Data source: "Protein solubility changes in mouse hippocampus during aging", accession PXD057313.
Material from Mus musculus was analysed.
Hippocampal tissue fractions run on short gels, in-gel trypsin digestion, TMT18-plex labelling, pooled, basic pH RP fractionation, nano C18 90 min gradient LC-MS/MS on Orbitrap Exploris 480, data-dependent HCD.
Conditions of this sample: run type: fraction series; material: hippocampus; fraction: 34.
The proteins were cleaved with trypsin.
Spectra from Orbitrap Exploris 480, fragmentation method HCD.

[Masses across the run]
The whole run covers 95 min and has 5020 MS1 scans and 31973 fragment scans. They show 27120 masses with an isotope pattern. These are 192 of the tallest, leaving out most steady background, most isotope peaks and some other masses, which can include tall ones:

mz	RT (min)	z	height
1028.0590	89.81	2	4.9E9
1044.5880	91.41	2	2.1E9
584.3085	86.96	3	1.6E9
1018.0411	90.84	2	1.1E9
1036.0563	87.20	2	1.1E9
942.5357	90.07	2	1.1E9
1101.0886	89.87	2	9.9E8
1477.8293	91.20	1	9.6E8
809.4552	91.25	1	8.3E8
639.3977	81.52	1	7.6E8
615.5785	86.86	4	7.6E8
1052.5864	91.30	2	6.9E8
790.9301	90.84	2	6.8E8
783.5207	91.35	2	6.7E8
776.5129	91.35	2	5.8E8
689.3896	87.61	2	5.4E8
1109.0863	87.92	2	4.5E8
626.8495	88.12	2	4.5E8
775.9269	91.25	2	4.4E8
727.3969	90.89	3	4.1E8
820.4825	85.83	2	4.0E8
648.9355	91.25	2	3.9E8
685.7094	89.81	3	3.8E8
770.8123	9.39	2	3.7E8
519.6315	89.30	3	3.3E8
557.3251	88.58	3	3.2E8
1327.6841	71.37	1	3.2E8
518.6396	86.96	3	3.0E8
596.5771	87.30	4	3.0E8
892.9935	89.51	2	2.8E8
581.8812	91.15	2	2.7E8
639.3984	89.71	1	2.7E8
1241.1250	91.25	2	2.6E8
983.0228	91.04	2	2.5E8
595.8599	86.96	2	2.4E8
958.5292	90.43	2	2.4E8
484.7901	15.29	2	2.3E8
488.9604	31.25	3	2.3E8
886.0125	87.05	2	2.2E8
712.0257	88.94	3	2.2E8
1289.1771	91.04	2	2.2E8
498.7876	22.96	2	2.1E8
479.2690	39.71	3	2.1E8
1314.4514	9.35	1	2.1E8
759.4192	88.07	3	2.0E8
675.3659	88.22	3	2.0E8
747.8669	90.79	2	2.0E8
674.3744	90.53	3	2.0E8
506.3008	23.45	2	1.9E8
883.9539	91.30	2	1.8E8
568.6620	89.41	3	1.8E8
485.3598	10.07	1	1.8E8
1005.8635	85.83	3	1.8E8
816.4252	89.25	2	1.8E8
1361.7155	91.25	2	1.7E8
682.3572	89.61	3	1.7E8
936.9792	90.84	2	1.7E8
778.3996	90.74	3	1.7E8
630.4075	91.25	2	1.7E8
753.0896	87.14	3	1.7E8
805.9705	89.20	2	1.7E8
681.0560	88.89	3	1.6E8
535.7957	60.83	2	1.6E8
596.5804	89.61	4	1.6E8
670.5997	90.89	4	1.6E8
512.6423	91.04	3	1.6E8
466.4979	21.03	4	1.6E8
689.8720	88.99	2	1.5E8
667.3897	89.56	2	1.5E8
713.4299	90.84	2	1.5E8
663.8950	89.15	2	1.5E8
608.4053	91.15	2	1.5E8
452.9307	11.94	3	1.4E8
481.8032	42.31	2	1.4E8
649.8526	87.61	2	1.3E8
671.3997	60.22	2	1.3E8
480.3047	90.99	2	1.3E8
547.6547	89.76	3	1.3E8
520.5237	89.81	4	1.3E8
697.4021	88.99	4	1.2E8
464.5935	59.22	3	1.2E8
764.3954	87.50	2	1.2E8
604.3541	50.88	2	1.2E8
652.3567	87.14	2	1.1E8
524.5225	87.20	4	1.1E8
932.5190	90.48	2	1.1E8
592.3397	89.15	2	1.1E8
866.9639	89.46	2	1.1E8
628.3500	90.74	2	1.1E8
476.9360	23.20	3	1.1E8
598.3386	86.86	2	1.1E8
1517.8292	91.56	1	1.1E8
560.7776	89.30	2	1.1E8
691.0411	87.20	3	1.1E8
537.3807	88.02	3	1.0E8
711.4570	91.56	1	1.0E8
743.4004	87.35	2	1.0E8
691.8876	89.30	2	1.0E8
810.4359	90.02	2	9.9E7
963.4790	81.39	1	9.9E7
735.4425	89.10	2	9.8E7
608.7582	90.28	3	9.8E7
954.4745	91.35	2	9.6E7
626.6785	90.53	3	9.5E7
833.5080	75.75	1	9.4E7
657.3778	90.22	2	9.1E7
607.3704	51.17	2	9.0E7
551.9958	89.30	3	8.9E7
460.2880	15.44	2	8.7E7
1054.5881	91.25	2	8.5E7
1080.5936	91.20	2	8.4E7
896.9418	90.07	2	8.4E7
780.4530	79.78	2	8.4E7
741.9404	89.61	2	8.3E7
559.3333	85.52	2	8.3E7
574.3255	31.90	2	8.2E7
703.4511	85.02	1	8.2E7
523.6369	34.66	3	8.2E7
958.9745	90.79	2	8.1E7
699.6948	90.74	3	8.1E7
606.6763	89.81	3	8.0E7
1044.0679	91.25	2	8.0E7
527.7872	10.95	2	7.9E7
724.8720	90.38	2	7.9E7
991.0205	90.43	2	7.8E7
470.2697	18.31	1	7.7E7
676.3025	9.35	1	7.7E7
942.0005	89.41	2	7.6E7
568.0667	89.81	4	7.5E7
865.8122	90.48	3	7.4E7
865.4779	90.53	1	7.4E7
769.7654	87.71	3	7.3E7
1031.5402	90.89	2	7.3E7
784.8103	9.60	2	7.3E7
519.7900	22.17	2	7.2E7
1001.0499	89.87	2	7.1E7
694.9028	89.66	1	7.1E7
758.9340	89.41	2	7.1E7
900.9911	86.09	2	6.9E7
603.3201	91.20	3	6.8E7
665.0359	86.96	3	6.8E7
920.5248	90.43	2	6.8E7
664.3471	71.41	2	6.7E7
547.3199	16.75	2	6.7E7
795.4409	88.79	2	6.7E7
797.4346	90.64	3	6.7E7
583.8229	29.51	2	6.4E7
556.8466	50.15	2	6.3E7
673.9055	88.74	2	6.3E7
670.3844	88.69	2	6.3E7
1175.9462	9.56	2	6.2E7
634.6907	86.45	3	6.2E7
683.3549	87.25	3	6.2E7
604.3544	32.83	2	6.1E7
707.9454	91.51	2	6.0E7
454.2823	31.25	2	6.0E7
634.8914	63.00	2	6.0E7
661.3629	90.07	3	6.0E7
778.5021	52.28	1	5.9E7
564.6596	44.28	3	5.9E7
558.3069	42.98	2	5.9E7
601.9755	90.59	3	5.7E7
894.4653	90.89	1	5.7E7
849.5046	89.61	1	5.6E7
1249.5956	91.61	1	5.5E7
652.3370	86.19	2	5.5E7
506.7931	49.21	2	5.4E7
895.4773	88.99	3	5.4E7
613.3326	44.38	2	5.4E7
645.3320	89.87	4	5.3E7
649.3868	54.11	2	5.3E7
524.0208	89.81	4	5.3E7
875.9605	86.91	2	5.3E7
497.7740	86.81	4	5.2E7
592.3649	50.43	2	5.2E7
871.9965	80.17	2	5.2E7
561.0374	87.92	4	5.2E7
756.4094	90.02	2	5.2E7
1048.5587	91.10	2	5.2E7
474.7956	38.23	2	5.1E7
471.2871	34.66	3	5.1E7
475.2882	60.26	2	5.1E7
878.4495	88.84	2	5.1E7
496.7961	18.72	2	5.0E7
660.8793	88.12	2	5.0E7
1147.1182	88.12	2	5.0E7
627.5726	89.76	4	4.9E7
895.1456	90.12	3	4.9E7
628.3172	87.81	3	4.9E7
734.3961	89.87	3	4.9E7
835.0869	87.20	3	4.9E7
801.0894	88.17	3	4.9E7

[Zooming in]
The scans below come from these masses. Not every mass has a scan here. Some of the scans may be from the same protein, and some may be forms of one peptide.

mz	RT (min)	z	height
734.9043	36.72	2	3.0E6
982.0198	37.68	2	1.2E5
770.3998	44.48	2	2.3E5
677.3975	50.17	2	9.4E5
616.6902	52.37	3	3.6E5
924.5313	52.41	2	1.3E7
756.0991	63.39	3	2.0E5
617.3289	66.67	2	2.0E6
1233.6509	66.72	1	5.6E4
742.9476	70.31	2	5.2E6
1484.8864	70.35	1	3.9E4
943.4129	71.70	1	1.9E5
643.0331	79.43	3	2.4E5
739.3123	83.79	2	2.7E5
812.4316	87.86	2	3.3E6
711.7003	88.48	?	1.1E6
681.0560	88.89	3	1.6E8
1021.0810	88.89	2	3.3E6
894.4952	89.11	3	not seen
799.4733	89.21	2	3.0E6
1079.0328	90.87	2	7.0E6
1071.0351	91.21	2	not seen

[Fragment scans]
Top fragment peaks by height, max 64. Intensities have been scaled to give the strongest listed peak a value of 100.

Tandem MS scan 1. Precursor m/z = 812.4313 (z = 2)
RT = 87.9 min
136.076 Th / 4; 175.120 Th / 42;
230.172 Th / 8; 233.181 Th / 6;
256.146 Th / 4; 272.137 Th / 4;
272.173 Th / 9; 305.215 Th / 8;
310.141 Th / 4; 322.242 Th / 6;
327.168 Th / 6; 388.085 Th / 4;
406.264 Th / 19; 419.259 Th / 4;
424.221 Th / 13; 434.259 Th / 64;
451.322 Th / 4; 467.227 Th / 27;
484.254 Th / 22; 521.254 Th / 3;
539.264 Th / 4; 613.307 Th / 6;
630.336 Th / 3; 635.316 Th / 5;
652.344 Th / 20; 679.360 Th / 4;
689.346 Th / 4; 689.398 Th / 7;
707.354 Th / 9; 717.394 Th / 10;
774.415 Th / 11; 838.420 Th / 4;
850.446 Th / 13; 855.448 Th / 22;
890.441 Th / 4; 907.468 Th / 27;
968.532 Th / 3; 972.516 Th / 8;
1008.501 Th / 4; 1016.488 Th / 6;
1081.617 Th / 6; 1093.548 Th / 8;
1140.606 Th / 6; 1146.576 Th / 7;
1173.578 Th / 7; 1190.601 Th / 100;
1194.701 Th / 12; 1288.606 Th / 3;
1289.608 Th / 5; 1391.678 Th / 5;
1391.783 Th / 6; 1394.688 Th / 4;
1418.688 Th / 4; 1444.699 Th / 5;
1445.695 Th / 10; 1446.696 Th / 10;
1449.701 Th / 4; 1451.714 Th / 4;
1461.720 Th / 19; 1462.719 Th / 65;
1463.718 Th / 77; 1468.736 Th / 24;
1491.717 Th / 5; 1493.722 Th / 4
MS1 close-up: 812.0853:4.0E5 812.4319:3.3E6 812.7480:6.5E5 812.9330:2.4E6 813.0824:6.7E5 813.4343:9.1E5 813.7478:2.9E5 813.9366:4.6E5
First choice: [TMTpro]-EPWGPTPAPPDR (secure, 99%)
What each peak is: y_1 (175.120) | y_2-H2O (272.137) | whole tag (305.215) | int. PPD (310.141) | a_1 (406.264) | b_1 (434.259) | y_4-NH3 (467.227) | y_4 (484.254) | int. PWGPT (539.264) | y_6-NH3 (635.316) | y_6 (652.344) | a_3 (689.398) | b_3 (717.394) | b_4 (774.415) | y_8 (850.446) | y_9-NH3 (890.441) | y_9 (907.468) | b_6 (972.516) | y_10 (1093.548) | b_8 (1140.606) | y_11-NH3 (1173.578) | y_11 (1190.601)

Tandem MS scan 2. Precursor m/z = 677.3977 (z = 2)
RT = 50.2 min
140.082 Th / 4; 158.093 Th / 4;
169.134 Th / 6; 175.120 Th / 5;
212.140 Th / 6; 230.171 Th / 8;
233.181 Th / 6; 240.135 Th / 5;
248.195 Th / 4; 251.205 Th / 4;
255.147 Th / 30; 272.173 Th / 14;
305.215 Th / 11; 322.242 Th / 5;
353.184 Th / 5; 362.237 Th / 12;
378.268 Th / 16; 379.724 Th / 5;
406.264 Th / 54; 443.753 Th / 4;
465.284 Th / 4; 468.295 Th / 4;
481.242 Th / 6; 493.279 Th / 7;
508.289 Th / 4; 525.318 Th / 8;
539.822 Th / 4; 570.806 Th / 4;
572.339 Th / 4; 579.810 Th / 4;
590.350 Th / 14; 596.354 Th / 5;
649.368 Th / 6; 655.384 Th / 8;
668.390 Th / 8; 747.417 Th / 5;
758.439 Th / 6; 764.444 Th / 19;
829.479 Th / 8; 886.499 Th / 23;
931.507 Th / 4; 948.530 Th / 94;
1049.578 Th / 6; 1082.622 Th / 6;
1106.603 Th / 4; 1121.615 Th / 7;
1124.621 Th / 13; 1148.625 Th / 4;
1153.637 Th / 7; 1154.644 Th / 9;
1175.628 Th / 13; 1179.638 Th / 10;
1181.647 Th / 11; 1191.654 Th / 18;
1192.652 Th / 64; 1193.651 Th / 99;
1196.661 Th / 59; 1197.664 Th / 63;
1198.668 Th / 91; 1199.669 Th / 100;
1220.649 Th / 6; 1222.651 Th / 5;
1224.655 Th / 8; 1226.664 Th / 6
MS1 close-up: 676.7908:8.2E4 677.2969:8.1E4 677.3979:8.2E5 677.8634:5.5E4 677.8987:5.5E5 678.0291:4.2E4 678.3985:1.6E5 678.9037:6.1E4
First choice: [TMTpro]-TPSPAAGPVPR (secure, 99%)
What each peak is: y_1-NH3 (158.093) | y_1 (175.120) | int. PAA (240.135) | y_2-NH3 (255.147) | y_2 (272.173) | whole tag (305.215) | int. PSPA (353.184) | a_1 (378.268) | b_1 (406.264) | y_4 (468.295) | int. PSPAAG (481.242) | int. PAAGPV (493.279) | y_5-NH3 (508.289) | y_5 (525.318) | b_3-H2O (572.339) | b_3 (590.350) | y_6 (596.354) | precursor-H2O 2+ (668.390) | y_8-NH3 (747.417) | b_5 (758.439) | y_8 (764.444) | b_6 (829.479) | b_7 (886.499) | y_10-NH3 (931.507) | y_10 (948.530) | b_9 (1082.622)

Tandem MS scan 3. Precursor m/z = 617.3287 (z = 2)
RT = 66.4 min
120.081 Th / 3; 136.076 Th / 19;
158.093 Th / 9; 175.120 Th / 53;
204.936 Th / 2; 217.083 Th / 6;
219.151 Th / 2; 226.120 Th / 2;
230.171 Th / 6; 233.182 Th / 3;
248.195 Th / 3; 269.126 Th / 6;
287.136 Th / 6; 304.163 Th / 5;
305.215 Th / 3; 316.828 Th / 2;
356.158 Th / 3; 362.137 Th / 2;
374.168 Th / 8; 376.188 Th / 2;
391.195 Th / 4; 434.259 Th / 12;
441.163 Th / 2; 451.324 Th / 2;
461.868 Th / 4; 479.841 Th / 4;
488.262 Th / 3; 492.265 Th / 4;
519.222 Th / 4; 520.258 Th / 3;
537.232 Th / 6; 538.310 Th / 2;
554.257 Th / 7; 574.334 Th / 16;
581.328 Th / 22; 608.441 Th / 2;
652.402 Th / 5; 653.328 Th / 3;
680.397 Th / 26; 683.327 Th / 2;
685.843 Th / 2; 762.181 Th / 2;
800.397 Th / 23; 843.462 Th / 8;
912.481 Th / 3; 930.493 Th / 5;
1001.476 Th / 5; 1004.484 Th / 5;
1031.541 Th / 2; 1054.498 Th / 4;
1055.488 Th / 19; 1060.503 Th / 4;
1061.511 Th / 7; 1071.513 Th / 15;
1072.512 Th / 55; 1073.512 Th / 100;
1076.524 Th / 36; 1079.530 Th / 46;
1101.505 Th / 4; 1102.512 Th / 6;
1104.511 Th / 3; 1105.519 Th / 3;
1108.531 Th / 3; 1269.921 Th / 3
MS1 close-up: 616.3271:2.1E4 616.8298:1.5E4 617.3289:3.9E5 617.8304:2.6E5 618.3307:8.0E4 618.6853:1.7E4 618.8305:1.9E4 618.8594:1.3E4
First choice: [TMTpro]-EFVYSER (secure, 99%)
What each peak is: imm F (120.081) | imm Y (136.076) | y_1-NH3 (158.093) | y_1 (175.120) | y_2-NH3 (287.136) | y_2 (304.163) | whole tag (305.215) | y_3-NH3 (374.168) | y_3 (391.195) | b_1 (434.259) | y_4-NH3 (537.232) | y_4 (554.257) | b_2 (581.328) | a_3 (652.402) | y_5 (653.328) | b_3 (680.397) | y_6 (800.397) | b_4 (843.462) | b_5-H2O (912.481) | b_5 (930.493)

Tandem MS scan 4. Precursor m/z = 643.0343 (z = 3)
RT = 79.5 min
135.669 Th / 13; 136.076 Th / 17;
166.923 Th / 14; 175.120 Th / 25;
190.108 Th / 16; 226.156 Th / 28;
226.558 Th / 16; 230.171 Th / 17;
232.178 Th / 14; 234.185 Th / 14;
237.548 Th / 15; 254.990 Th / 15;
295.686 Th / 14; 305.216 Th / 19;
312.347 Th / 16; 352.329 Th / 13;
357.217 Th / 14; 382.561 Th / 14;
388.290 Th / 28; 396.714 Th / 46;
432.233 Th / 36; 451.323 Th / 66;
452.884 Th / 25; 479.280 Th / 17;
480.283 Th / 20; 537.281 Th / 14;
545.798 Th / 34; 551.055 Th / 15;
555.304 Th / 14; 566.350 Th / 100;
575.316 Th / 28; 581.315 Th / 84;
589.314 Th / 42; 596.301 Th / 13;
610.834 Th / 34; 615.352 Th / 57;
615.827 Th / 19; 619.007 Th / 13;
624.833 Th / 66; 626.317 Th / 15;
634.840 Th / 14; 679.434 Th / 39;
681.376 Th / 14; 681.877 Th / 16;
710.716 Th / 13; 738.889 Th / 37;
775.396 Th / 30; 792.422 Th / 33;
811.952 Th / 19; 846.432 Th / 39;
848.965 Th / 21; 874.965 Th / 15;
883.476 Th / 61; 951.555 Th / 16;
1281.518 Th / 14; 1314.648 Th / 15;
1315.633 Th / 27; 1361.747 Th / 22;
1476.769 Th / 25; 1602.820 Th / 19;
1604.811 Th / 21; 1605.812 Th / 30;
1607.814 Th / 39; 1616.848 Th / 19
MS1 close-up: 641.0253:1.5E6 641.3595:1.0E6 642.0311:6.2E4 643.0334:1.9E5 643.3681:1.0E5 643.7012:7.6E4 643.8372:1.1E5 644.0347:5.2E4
First choice: [TMTpro]-ERSDALNSAIDK[TMTpro] (secure, 98%)
What each peak is: b_2 2+ (295.686) | whole tag (305.216) | b_4 2+ (396.714) | b_5 2+ (432.233) | y_1 (451.323) | b_7-NH3 2+ (537.281) | b_7 2+ (545.798) | y_2 (566.350) | b_8 2+ (589.314) | b_9-H2O 2+ (615.827) | b_9 2+ (624.833) | y_3 (679.434) | b_10 2+ (681.376) | b_10 2+ M+1 (681.877) | b_11 2+ (738.889) | b_4-NH3 (775.396) | b_4 (792.422) | b_5-NH3 (846.432) | y_6 (951.555) | b_10 (1361.747) | b_11 (1476.769)

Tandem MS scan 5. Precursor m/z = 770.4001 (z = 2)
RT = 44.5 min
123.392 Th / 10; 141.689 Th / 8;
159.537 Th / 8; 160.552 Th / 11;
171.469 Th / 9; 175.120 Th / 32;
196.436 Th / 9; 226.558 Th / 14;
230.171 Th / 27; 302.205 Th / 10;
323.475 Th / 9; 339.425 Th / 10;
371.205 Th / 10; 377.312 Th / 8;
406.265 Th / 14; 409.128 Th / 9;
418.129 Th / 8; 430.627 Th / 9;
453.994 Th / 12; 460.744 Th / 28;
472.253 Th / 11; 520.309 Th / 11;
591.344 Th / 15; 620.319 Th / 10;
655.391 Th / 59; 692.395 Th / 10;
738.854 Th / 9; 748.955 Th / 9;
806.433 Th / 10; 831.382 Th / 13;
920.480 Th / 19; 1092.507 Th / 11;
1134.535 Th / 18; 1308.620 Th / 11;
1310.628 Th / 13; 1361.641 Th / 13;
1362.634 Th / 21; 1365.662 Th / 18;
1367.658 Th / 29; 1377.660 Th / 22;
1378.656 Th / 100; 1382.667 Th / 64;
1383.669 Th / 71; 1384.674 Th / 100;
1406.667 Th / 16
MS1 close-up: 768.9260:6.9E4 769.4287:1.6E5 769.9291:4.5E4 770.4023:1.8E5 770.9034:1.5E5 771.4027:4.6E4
First choice: [TMTpro]-TNATNNMNLSR (secure, 99%)
What each peak is: y_1 (175.120) | b_1 (406.265) | y_4-NH3 (472.253) | b_2 (520.309) | b_3 (591.344) | y_5 (620.319) | b_4 (692.395) | b_5 (806.433) | y_7-NH3 (831.382) | b_6 (920.480) | y_10 (1134.535) | b_10 (1365.662)

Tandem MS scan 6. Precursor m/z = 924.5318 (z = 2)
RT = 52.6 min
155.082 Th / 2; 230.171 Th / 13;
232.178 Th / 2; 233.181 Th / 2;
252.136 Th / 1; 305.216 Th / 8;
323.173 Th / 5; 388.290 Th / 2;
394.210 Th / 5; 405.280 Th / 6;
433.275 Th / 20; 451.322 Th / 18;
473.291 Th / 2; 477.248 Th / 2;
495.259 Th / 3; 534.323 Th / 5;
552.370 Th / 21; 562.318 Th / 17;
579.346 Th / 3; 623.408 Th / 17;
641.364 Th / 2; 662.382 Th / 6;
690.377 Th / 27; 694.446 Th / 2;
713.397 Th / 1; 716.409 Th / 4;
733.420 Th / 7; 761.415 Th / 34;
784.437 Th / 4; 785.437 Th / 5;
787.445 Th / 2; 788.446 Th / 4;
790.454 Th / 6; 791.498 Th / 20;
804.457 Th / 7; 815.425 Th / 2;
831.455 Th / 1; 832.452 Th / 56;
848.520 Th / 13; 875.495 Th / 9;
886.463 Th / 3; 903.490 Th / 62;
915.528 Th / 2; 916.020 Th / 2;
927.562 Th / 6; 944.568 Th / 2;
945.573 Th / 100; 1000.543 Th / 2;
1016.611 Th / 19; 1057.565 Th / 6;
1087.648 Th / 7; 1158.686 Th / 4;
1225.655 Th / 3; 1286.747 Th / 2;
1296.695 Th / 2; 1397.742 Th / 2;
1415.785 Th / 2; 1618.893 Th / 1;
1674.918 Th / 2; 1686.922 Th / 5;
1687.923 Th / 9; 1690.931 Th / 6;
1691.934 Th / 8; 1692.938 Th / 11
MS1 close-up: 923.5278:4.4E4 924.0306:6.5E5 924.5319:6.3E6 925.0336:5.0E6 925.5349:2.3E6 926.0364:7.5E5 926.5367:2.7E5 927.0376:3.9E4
First choice: [TMTpro]-QEQAAAPGPAATK[TMTpro] (secure, 99%)
What each peak is: int. PG (155.082) | int. PGP (252.136) | whole tag (305.216) | int. APGP (323.173) | int. PGPAA (394.210) | a_1 (405.280) | b_1 (433.275) | y_1 (451.322) | y_7 2+ (473.291) | int. PGPAAT (495.259) | a_2 (534.323) | y_2 (552.370) | b_2 (562.318) | y_3 (623.408) | a_3 (662.382) | b_3 (690.377) | y_4 (694.446) | a_4 (733.420) | b_4 (761.415) | y_5 (791.498) | a_5 (804.457) | b_5-NH3 (815.425) | b_5 (832.452) | y_6 (848.520) | a_6 (875.495) | b_6-NH3 (886.463) | b_6 (903.490) | precursor-H2O 2+ (915.528) | precursor-NH3 2+ (916.020) | y_7-H2O (927.562) | y_7 (945.573) | b_7 (1000.543) | y_8 (1016.611) | b_8 (1057.565) | y_9 (1087.648) | y_10 (1158.686) | b_10 (1225.655) | y_11 (1286.747) | b_11 (1296.695) | b_12 (1397.742) | y_12 (1415.785)

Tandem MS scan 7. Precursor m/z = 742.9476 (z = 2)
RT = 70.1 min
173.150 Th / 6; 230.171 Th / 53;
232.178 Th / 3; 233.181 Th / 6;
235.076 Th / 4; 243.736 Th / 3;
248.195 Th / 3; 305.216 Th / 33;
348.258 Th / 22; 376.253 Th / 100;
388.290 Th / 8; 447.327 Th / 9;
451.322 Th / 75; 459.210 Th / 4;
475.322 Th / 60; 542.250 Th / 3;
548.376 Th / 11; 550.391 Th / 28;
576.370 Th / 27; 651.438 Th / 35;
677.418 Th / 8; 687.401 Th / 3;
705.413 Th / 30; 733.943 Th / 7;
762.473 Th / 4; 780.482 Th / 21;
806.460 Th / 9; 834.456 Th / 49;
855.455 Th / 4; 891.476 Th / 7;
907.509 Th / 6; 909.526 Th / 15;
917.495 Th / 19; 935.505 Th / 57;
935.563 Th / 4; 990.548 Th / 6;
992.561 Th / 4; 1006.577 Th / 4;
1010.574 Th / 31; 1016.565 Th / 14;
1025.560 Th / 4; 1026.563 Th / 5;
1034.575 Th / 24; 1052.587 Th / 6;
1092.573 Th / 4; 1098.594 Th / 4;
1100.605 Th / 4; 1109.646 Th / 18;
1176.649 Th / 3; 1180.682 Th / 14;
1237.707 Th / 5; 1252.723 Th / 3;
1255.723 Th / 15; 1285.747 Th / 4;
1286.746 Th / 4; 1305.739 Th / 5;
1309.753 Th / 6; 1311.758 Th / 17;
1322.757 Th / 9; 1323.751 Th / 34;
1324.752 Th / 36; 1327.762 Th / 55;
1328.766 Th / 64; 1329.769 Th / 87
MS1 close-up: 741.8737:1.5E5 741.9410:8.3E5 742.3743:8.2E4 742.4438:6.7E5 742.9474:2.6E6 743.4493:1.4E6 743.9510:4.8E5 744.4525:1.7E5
First choice: [TMTpro]-AVTEETVK[TMTpro] (secure, 99%)
What each peak is: whole tag (305.216) | a_1 (348.258) | b_1 (376.253) | a_2 (447.327) | y_1 (451.322) | int. VTEE (459.210) | b_2 (475.322) | a_3 (548.376) | y_2 (550.391) | b_3 (576.370) | y_3 (651.438) | a_4 (677.418) | b_4-H2O (687.401) | b_4 (705.413) | precursor-H2O 2+ (733.943) | y_4-H2O (762.473) | y_4 (780.482) | a_5 (806.460) | b_5 (834.456) | a_6 (907.509) | y_5 (909.526) | b_6-H2O (917.495) | b_6 (935.505) | y_6-H2O (992.561) | a_7 (1006.577) | y_6 (1010.574) | b_7-H2O (1016.565) | b_7 (1034.575) | y_7 (1109.646)

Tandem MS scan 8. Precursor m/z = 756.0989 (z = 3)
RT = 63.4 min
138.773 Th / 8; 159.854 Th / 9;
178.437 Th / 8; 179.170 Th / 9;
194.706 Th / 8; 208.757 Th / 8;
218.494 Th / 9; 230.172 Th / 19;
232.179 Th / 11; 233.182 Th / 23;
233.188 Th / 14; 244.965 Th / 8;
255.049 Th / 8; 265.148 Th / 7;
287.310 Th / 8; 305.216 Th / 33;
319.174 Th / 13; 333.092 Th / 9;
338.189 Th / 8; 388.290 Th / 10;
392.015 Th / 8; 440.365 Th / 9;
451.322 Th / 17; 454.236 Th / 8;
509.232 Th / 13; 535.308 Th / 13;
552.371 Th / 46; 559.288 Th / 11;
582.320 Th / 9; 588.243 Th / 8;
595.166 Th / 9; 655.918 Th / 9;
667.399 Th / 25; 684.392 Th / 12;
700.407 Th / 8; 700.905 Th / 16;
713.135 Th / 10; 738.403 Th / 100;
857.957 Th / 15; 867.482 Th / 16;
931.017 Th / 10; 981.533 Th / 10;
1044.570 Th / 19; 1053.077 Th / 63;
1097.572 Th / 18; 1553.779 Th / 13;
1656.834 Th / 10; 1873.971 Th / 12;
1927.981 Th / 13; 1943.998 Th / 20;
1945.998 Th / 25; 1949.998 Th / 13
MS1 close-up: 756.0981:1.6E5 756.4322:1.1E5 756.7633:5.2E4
First choice: [TMTpro]-TETTK[TMTpro]TEAEDTK[TMTpro] (secure, 99%)
What each peak is: whole tag (305.216) | y_1 (451.322) | b_2 (535.308) | y_2 (552.371) | y_3 (667.399) | b_7 2+ (700.407) | b_10 2+ (857.957) | y_5 (867.482) | y_11 2+ (931.017) | y_7 (1097.572)

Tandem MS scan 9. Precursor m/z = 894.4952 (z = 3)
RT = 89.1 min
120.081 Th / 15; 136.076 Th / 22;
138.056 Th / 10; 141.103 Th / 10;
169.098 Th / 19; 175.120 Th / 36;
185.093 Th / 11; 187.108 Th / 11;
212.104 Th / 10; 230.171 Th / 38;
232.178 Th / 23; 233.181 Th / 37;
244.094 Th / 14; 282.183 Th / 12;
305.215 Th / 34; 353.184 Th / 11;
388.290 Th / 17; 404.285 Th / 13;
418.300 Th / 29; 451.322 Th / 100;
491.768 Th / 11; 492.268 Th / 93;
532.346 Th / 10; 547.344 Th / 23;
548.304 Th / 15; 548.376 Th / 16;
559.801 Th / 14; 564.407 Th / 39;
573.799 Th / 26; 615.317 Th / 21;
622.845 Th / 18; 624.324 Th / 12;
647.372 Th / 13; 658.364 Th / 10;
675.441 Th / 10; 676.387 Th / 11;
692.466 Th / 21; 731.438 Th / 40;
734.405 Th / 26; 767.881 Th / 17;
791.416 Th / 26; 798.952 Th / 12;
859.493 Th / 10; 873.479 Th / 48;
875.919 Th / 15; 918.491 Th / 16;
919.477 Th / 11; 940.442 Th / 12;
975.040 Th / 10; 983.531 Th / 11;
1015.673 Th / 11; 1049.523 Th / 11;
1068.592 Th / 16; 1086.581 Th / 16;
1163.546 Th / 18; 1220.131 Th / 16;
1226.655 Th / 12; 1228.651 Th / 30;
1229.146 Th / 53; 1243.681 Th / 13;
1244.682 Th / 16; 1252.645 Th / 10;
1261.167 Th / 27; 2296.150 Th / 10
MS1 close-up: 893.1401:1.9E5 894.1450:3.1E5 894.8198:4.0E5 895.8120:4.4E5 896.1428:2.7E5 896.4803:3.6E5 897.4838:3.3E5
First choice: [TMTpro]-QDVSPSPAPALAPASTSVEQLRR (probable, 90%)
What each peak is: y_1 (175.120) | whole tag (305.215) | b_2 (548.304) | b_3 (647.372) | b_4 (734.405) | b_6 (918.491) | b_8 (1086.581) | y_11-NH3 (1226.655) | y_11 (1243.681) | y_11 M+1 (1244.682)

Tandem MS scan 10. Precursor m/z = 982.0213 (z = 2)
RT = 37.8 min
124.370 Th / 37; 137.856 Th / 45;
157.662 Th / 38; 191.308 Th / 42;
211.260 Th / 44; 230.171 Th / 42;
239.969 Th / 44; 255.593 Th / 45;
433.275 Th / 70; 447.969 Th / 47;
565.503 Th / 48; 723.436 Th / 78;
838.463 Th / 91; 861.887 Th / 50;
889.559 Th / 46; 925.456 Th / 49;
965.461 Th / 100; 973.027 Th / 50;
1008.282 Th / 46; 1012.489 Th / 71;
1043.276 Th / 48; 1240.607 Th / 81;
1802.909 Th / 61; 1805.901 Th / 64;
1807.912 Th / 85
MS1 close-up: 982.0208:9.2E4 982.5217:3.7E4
First choice: [TMTpro]-QSSSSGSSIDQGSK[TMTpro] (probable, 90%)
What each peak is: b_1 (433.275) | y_4 (723.436) | y_5 (838.463) | b_7 (925.456) | b_8 (1012.489) | b_10 (1240.607)

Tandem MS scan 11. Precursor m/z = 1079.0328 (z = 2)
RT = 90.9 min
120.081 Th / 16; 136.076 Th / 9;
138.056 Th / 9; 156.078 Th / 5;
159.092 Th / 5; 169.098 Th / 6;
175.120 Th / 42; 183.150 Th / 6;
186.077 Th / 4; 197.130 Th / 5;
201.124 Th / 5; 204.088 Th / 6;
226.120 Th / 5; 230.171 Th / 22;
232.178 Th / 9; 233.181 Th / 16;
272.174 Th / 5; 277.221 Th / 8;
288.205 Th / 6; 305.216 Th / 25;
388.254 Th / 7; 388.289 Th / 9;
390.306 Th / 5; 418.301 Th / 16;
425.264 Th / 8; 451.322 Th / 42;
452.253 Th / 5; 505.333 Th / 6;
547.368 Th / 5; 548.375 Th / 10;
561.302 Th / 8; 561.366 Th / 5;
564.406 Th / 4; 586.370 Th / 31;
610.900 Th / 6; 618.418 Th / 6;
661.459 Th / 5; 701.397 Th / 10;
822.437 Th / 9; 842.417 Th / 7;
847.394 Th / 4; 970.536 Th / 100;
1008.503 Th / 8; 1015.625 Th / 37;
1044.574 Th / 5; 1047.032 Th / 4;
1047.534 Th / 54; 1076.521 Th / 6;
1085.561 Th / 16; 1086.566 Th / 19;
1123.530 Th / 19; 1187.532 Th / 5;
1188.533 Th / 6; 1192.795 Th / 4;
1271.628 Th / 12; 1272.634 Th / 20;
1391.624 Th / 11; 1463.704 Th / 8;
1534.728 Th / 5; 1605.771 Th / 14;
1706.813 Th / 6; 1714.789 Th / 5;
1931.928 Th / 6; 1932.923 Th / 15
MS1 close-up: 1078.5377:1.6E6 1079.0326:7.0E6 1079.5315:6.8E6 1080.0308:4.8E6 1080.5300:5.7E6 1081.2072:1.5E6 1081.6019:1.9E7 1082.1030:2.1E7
First choice: [TMTpro]-M[Oxidation]TAFDADDPATDNALLR (secure, 99%)
What each peak is: imm F (120.081) | y_1 (175.120) | y_2 (288.205) | whole tag (305.216) | b_1 (452.253) | y_5 (586.370) | y_6 (701.397) | b_5-CH4SO (822.437) | y_9 (970.536) | b_7-CH4SO (1008.503) | precursor-CH4SO 2+ (1047.032) | y_10 (1085.561) | y_10 M+1 (1086.566) | b_8-CH4SO (1123.530) | b_8 (1187.532) | b_8 M+1 (1188.533) | y_12 (1271.628)

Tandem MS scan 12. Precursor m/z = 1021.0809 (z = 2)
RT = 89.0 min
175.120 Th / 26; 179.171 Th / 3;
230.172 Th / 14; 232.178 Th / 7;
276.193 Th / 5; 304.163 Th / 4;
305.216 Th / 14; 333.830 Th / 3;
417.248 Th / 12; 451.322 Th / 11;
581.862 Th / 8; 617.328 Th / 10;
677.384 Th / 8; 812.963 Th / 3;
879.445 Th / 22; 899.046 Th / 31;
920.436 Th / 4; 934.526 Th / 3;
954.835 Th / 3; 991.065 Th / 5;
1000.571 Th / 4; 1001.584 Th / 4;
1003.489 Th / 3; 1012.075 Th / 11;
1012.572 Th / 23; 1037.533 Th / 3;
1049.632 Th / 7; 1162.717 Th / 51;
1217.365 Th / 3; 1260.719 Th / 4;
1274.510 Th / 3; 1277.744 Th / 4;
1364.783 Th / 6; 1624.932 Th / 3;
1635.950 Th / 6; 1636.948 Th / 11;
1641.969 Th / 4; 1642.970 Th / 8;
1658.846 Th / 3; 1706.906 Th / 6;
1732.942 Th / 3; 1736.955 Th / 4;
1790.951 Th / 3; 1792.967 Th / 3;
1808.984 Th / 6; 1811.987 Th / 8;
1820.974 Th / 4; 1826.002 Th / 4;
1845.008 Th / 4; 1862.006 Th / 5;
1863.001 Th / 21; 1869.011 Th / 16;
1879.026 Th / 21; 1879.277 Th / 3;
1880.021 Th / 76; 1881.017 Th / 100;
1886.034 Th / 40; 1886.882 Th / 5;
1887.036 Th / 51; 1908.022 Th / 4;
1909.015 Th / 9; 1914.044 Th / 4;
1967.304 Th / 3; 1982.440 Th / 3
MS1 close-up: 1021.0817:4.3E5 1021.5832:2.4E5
First choice: [Acetyl]-SDK[TMTpro]SDLK[TMTpro]AELER (secure, 99%)
What each peak is: y_1 (175.120) | y_2 (304.163) | whole tag (305.216) | y_3 (417.248) | y_7 2+ (581.862) | y_5 (617.328) | b_3 (677.384) | b_9 2+ (812.963) | b_5 (879.445) | y_10 2+ (899.046) | precursor-H2O 2+ (1012.075) | precursor-NH3 2+ (1012.572) | y_6 (1049.632) | y_7 (1162.717) | y_8-NH3 (1260.719) | y_8 (1277.744) | y_9 (1364.783)

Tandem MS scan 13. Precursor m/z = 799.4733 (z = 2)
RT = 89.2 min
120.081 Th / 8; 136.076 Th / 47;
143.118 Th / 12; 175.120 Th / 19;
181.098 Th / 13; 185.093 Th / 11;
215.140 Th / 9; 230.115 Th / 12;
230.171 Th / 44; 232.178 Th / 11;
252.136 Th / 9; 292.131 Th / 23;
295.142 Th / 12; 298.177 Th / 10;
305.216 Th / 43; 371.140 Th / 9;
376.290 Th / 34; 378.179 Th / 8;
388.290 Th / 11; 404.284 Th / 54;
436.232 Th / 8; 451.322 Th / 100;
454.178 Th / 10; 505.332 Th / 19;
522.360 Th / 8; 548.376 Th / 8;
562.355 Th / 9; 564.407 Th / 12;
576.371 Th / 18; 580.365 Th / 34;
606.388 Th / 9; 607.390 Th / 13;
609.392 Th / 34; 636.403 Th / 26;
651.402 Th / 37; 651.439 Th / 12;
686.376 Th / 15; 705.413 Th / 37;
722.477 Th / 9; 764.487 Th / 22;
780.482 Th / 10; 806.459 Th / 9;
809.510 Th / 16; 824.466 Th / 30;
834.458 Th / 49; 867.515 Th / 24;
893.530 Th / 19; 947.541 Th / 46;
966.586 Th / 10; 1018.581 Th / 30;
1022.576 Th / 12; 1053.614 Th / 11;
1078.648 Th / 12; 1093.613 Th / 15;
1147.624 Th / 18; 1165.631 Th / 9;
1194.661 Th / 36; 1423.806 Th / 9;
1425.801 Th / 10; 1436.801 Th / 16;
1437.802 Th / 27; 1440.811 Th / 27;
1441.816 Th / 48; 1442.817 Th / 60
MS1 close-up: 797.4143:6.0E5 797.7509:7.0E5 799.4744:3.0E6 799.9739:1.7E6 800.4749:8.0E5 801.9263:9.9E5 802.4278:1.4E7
First choice: [TMTpro]-VTAEELAEK[TMTpro] (secure, 99%)
What each peak is: whole tag (305.216) | a_1 (376.290) | b_1 (404.284) | y_1 (451.322) | b_2 (505.332) | a_3 (548.376) | y_2-H2O (562.355) | b_3 (576.371) | y_2 (580.365) | y_3 (651.402) | b_4 (705.413) | y_4 (764.487) | a_5 (806.459) | b_5 (834.458) | y_5 (893.530) | b_6 (947.541) | b_7 (1018.581) | y_6 (1022.576) | y_7 (1093.613) | b_8 (1147.624) | y_8 (1194.661)

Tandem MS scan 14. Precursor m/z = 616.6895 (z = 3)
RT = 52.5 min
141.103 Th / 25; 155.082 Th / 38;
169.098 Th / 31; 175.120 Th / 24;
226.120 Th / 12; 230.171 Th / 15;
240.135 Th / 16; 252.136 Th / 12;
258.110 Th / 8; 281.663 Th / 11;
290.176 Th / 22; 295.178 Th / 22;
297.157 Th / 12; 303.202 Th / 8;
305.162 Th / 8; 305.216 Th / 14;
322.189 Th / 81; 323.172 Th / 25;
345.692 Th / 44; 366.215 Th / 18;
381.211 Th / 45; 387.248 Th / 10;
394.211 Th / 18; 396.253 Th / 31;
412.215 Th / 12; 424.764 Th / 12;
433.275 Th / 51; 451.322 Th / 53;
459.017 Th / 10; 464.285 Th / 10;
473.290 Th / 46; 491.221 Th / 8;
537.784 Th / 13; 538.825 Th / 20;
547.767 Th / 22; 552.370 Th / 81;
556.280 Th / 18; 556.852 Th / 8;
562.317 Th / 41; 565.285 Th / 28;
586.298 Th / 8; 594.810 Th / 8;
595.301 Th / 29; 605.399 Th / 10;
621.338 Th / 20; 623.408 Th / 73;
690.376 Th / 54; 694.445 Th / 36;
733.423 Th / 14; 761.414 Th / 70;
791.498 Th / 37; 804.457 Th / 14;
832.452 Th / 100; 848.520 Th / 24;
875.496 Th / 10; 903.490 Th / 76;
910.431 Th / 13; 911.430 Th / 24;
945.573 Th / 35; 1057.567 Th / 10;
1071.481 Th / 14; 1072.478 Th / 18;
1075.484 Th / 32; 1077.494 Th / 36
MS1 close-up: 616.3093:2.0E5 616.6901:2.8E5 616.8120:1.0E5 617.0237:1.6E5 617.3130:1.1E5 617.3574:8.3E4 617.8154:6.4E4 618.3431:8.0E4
Same neutral mass as scan 6, in a different charge state and at about the same time. Recurring here: that scan's y_1, y_2, y_3, y_4, y_5, y_6, y_7 and y_7 2+.
First choice: [TMTpro]-QEQAAAPGPAATK[TMTpro] (secure, 99%)
What each peak is: int. AP-CO (141.103) | int. PG (155.082) | int. AP (169.098) | int. APG (226.120) | int. AAP (240.135) | int. PGP (252.136) | int. EQ (258.110) | int. AAPG (297.157) | y_3-H2O 2+ (303.202) | whole tag (305.216) | int. APGP (323.172) | y_5-H2O 2+ (387.248) | int. PGPAA (394.211) | y_5 2+ (396.253) | y_6 2+ (424.764) | b_1 (433.275) | y_1 (451.322) | y_7-H2O 2+ (464.285) | y_7 2+ (473.290) | y_2 (552.370) | b_2 (562.317) | y_3-H2O (605.399) | y_3 (623.408) | b_3 (690.376) | y_4 (694.445) | a_4 (733.423) | b_4 (761.414) | y_5 (791.498) | a_5 (804.457) | b_5 (832.452) | y_6 (848.520) | a_6 (875.496) | b_6 (903.490) | y_7 (945.573) | b_8 (1057.567)

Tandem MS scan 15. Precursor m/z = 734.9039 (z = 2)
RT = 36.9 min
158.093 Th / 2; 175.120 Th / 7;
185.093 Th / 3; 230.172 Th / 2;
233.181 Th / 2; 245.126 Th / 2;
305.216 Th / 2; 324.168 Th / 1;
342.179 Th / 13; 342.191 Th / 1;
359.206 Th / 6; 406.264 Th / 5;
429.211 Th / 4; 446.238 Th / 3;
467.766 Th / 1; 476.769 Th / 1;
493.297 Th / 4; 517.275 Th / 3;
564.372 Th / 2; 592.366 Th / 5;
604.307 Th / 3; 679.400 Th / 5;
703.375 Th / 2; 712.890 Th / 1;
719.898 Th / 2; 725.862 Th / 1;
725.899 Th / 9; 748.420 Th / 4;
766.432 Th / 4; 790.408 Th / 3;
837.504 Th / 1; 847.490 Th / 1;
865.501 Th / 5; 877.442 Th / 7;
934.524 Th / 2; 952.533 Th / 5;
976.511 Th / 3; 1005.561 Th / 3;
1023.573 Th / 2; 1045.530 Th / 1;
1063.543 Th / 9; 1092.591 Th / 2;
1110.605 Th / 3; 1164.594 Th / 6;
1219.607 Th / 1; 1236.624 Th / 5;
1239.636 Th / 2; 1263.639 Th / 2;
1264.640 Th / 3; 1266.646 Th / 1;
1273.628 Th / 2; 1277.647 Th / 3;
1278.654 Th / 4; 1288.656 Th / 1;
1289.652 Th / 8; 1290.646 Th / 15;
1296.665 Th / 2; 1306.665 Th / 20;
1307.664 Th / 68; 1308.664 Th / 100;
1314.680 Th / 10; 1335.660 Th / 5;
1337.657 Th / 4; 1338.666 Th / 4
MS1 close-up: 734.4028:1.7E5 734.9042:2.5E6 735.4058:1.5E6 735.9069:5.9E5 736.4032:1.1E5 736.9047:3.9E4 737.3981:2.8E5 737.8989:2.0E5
First choice: [TMTpro]-TSVSSVSASPSR (secure, 99%)
What each peak is: y_1-NH3 (158.093) | y_1 (175.120) | y_2-NH3 (245.126) | whole tag (305.216) | y_3-NH3 (342.179) | y_3 (359.206) | b_1 (406.264) | y_4-NH3 (429.211) | y_4 (446.238) | b_2 (493.297) | y_5 (517.275) | a_3 (564.372) | b_3 (592.366) | y_6 (604.307) | b_4 (679.400) | y_7 (703.375) | precursor-H2O 2+ (725.899) | b_5-H2O (748.420) | b_5 (766.432) | y_8 (790.408) | a_6 (837.504) | b_6-H2O (847.490) | b_6 (865.501) | y_9 (877.442) | b_7-H2O (934.524) | b_7 (952.533) | y_10 (976.511) | b_8-H2O (1005.561) | b_8 (1023.573) | y_11-H2O (1045.530) | y_11 (1063.543) | b_9-H2O (1092.591) | b_9 (1110.605)

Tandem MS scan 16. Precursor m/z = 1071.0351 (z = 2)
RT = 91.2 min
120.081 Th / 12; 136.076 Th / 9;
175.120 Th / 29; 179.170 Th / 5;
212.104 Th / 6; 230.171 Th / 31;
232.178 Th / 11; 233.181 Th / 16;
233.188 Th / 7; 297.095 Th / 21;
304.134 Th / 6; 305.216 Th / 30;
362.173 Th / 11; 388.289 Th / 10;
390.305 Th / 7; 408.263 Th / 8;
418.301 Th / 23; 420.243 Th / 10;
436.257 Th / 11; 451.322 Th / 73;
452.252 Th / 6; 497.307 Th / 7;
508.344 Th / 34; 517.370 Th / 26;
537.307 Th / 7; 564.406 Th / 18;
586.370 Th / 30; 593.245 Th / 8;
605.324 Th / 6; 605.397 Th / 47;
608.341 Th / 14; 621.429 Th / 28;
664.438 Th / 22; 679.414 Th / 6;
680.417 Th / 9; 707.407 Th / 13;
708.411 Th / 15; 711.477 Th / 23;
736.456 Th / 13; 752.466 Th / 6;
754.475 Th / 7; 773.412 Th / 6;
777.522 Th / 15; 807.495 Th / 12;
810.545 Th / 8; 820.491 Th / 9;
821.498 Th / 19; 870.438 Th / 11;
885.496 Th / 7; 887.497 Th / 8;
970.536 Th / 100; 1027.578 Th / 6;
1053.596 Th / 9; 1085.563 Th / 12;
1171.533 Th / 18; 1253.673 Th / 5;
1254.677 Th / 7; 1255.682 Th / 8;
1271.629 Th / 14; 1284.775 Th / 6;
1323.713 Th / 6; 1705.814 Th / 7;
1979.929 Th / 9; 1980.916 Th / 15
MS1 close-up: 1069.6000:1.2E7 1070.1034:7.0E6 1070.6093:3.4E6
Against scan 11, the neutral mass is about 16.00 Da lighter. The peaks in common include that scan's y_1, y_5, y_9, y_10 and y_12. Shifted by that mass: scan 11's b_1 to 436.257, b_8 to 1171.533.
First choice: [TMTpro]-MTAFDADDPATDNALLR (secure, 99%)
What each peak is: imm F (120.081) | y_1 (175.120) | whole tag (305.216) | a_1 (408.263) | b_1 (436.257) | b_2 (537.307) | y_5 (586.370) | b_3 (608.341) | b_5 (870.438) | y_9 (970.536) | y_10 (1085.563) | b_8 (1171.533) | y_12 (1271.629) | y_16 (1705.814)

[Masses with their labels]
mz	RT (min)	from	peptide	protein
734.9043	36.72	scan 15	[TMTpro]-TSVSSVSASPSR	Nefh
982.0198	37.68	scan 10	[TMTpro]-QSSSSGSSIDQGSK[TMTpro]	Spart
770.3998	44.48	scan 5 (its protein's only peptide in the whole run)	[TMTpro]-TNATNNMNLSR	Hectd1 (rests on one peptide)
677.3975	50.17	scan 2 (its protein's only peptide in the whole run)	[TMTpro]-TPSPAAGPVPR	Plcl2 (rests on one peptide)
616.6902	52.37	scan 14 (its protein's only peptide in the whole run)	[TMTpro]-QEQAAAPGPAATK[TMTpro]	Cend1 (rests on one peptide)
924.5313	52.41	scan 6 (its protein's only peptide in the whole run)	[TMTpro]-QEQAAAPGPAATK[TMTpro]	Cend1 (rests on one peptide)
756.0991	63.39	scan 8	[TMTpro]-TETTK[TMTpro]TEAEDTK[TMTpro]	Nefh
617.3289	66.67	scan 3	[TMTpro]-EFVYSER	Mag
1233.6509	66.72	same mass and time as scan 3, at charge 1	[TMTpro]-EFVYSER	Mag
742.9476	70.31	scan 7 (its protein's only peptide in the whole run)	[TMTpro]-AVTEETVK[TMTpro]	Wars1 (rests on one peptide)
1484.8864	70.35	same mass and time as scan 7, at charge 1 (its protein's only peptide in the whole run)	[TMTpro]-AVTEETVK[TMTpro]	Wars1 (rests on one peptide)
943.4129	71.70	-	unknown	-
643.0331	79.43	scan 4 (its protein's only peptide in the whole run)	[TMTpro]-ERSDALNSAIDK[TMTpro]	Ctnna1 (rests on one peptide)
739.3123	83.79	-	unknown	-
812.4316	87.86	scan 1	[TMTpro]-EPWGPTPAPPDR	Dennd1a
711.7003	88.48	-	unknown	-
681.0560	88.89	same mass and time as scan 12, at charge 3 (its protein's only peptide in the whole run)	[Acetyl]-SDK[TMTpro]SDLK[TMTpro]AELER	Dync1i2 (or a close relative) (rests on one peptide)
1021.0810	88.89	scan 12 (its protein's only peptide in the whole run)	[Acetyl]-SDK[TMTpro]SDLK[TMTpro]AELER	Dync1i2 (or a close relative) (rests on one peptide)
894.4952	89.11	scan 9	[TMTpro]-QDVSPSPAPALAPASTSVEQLRR	Dennd1a
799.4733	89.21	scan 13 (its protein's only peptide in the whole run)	[TMTpro]-VTAEELAEK[TMTpro]	Tmem68 (rests on one peptide)
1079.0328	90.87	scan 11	[TMTpro]-M[Oxidation]TAFDADDPATDNALLR	Cdh13
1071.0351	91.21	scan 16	[TMTpro]-MTAFDADDPATDNALLR	Cdh13

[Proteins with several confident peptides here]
- Scans 1 and 9: 2 peptides of DENN domain-containing protein 1A (Dennd1a, Q8K382). These scans cover residues 553-564 and 988-1010 of its 1016 residues.
- Scans 8 and 15: 2 peptides of Neurofilament heavy polypeptide (Nefh, P19246). These scans cover residues 53-64 and 985-996 of its 1090 residues.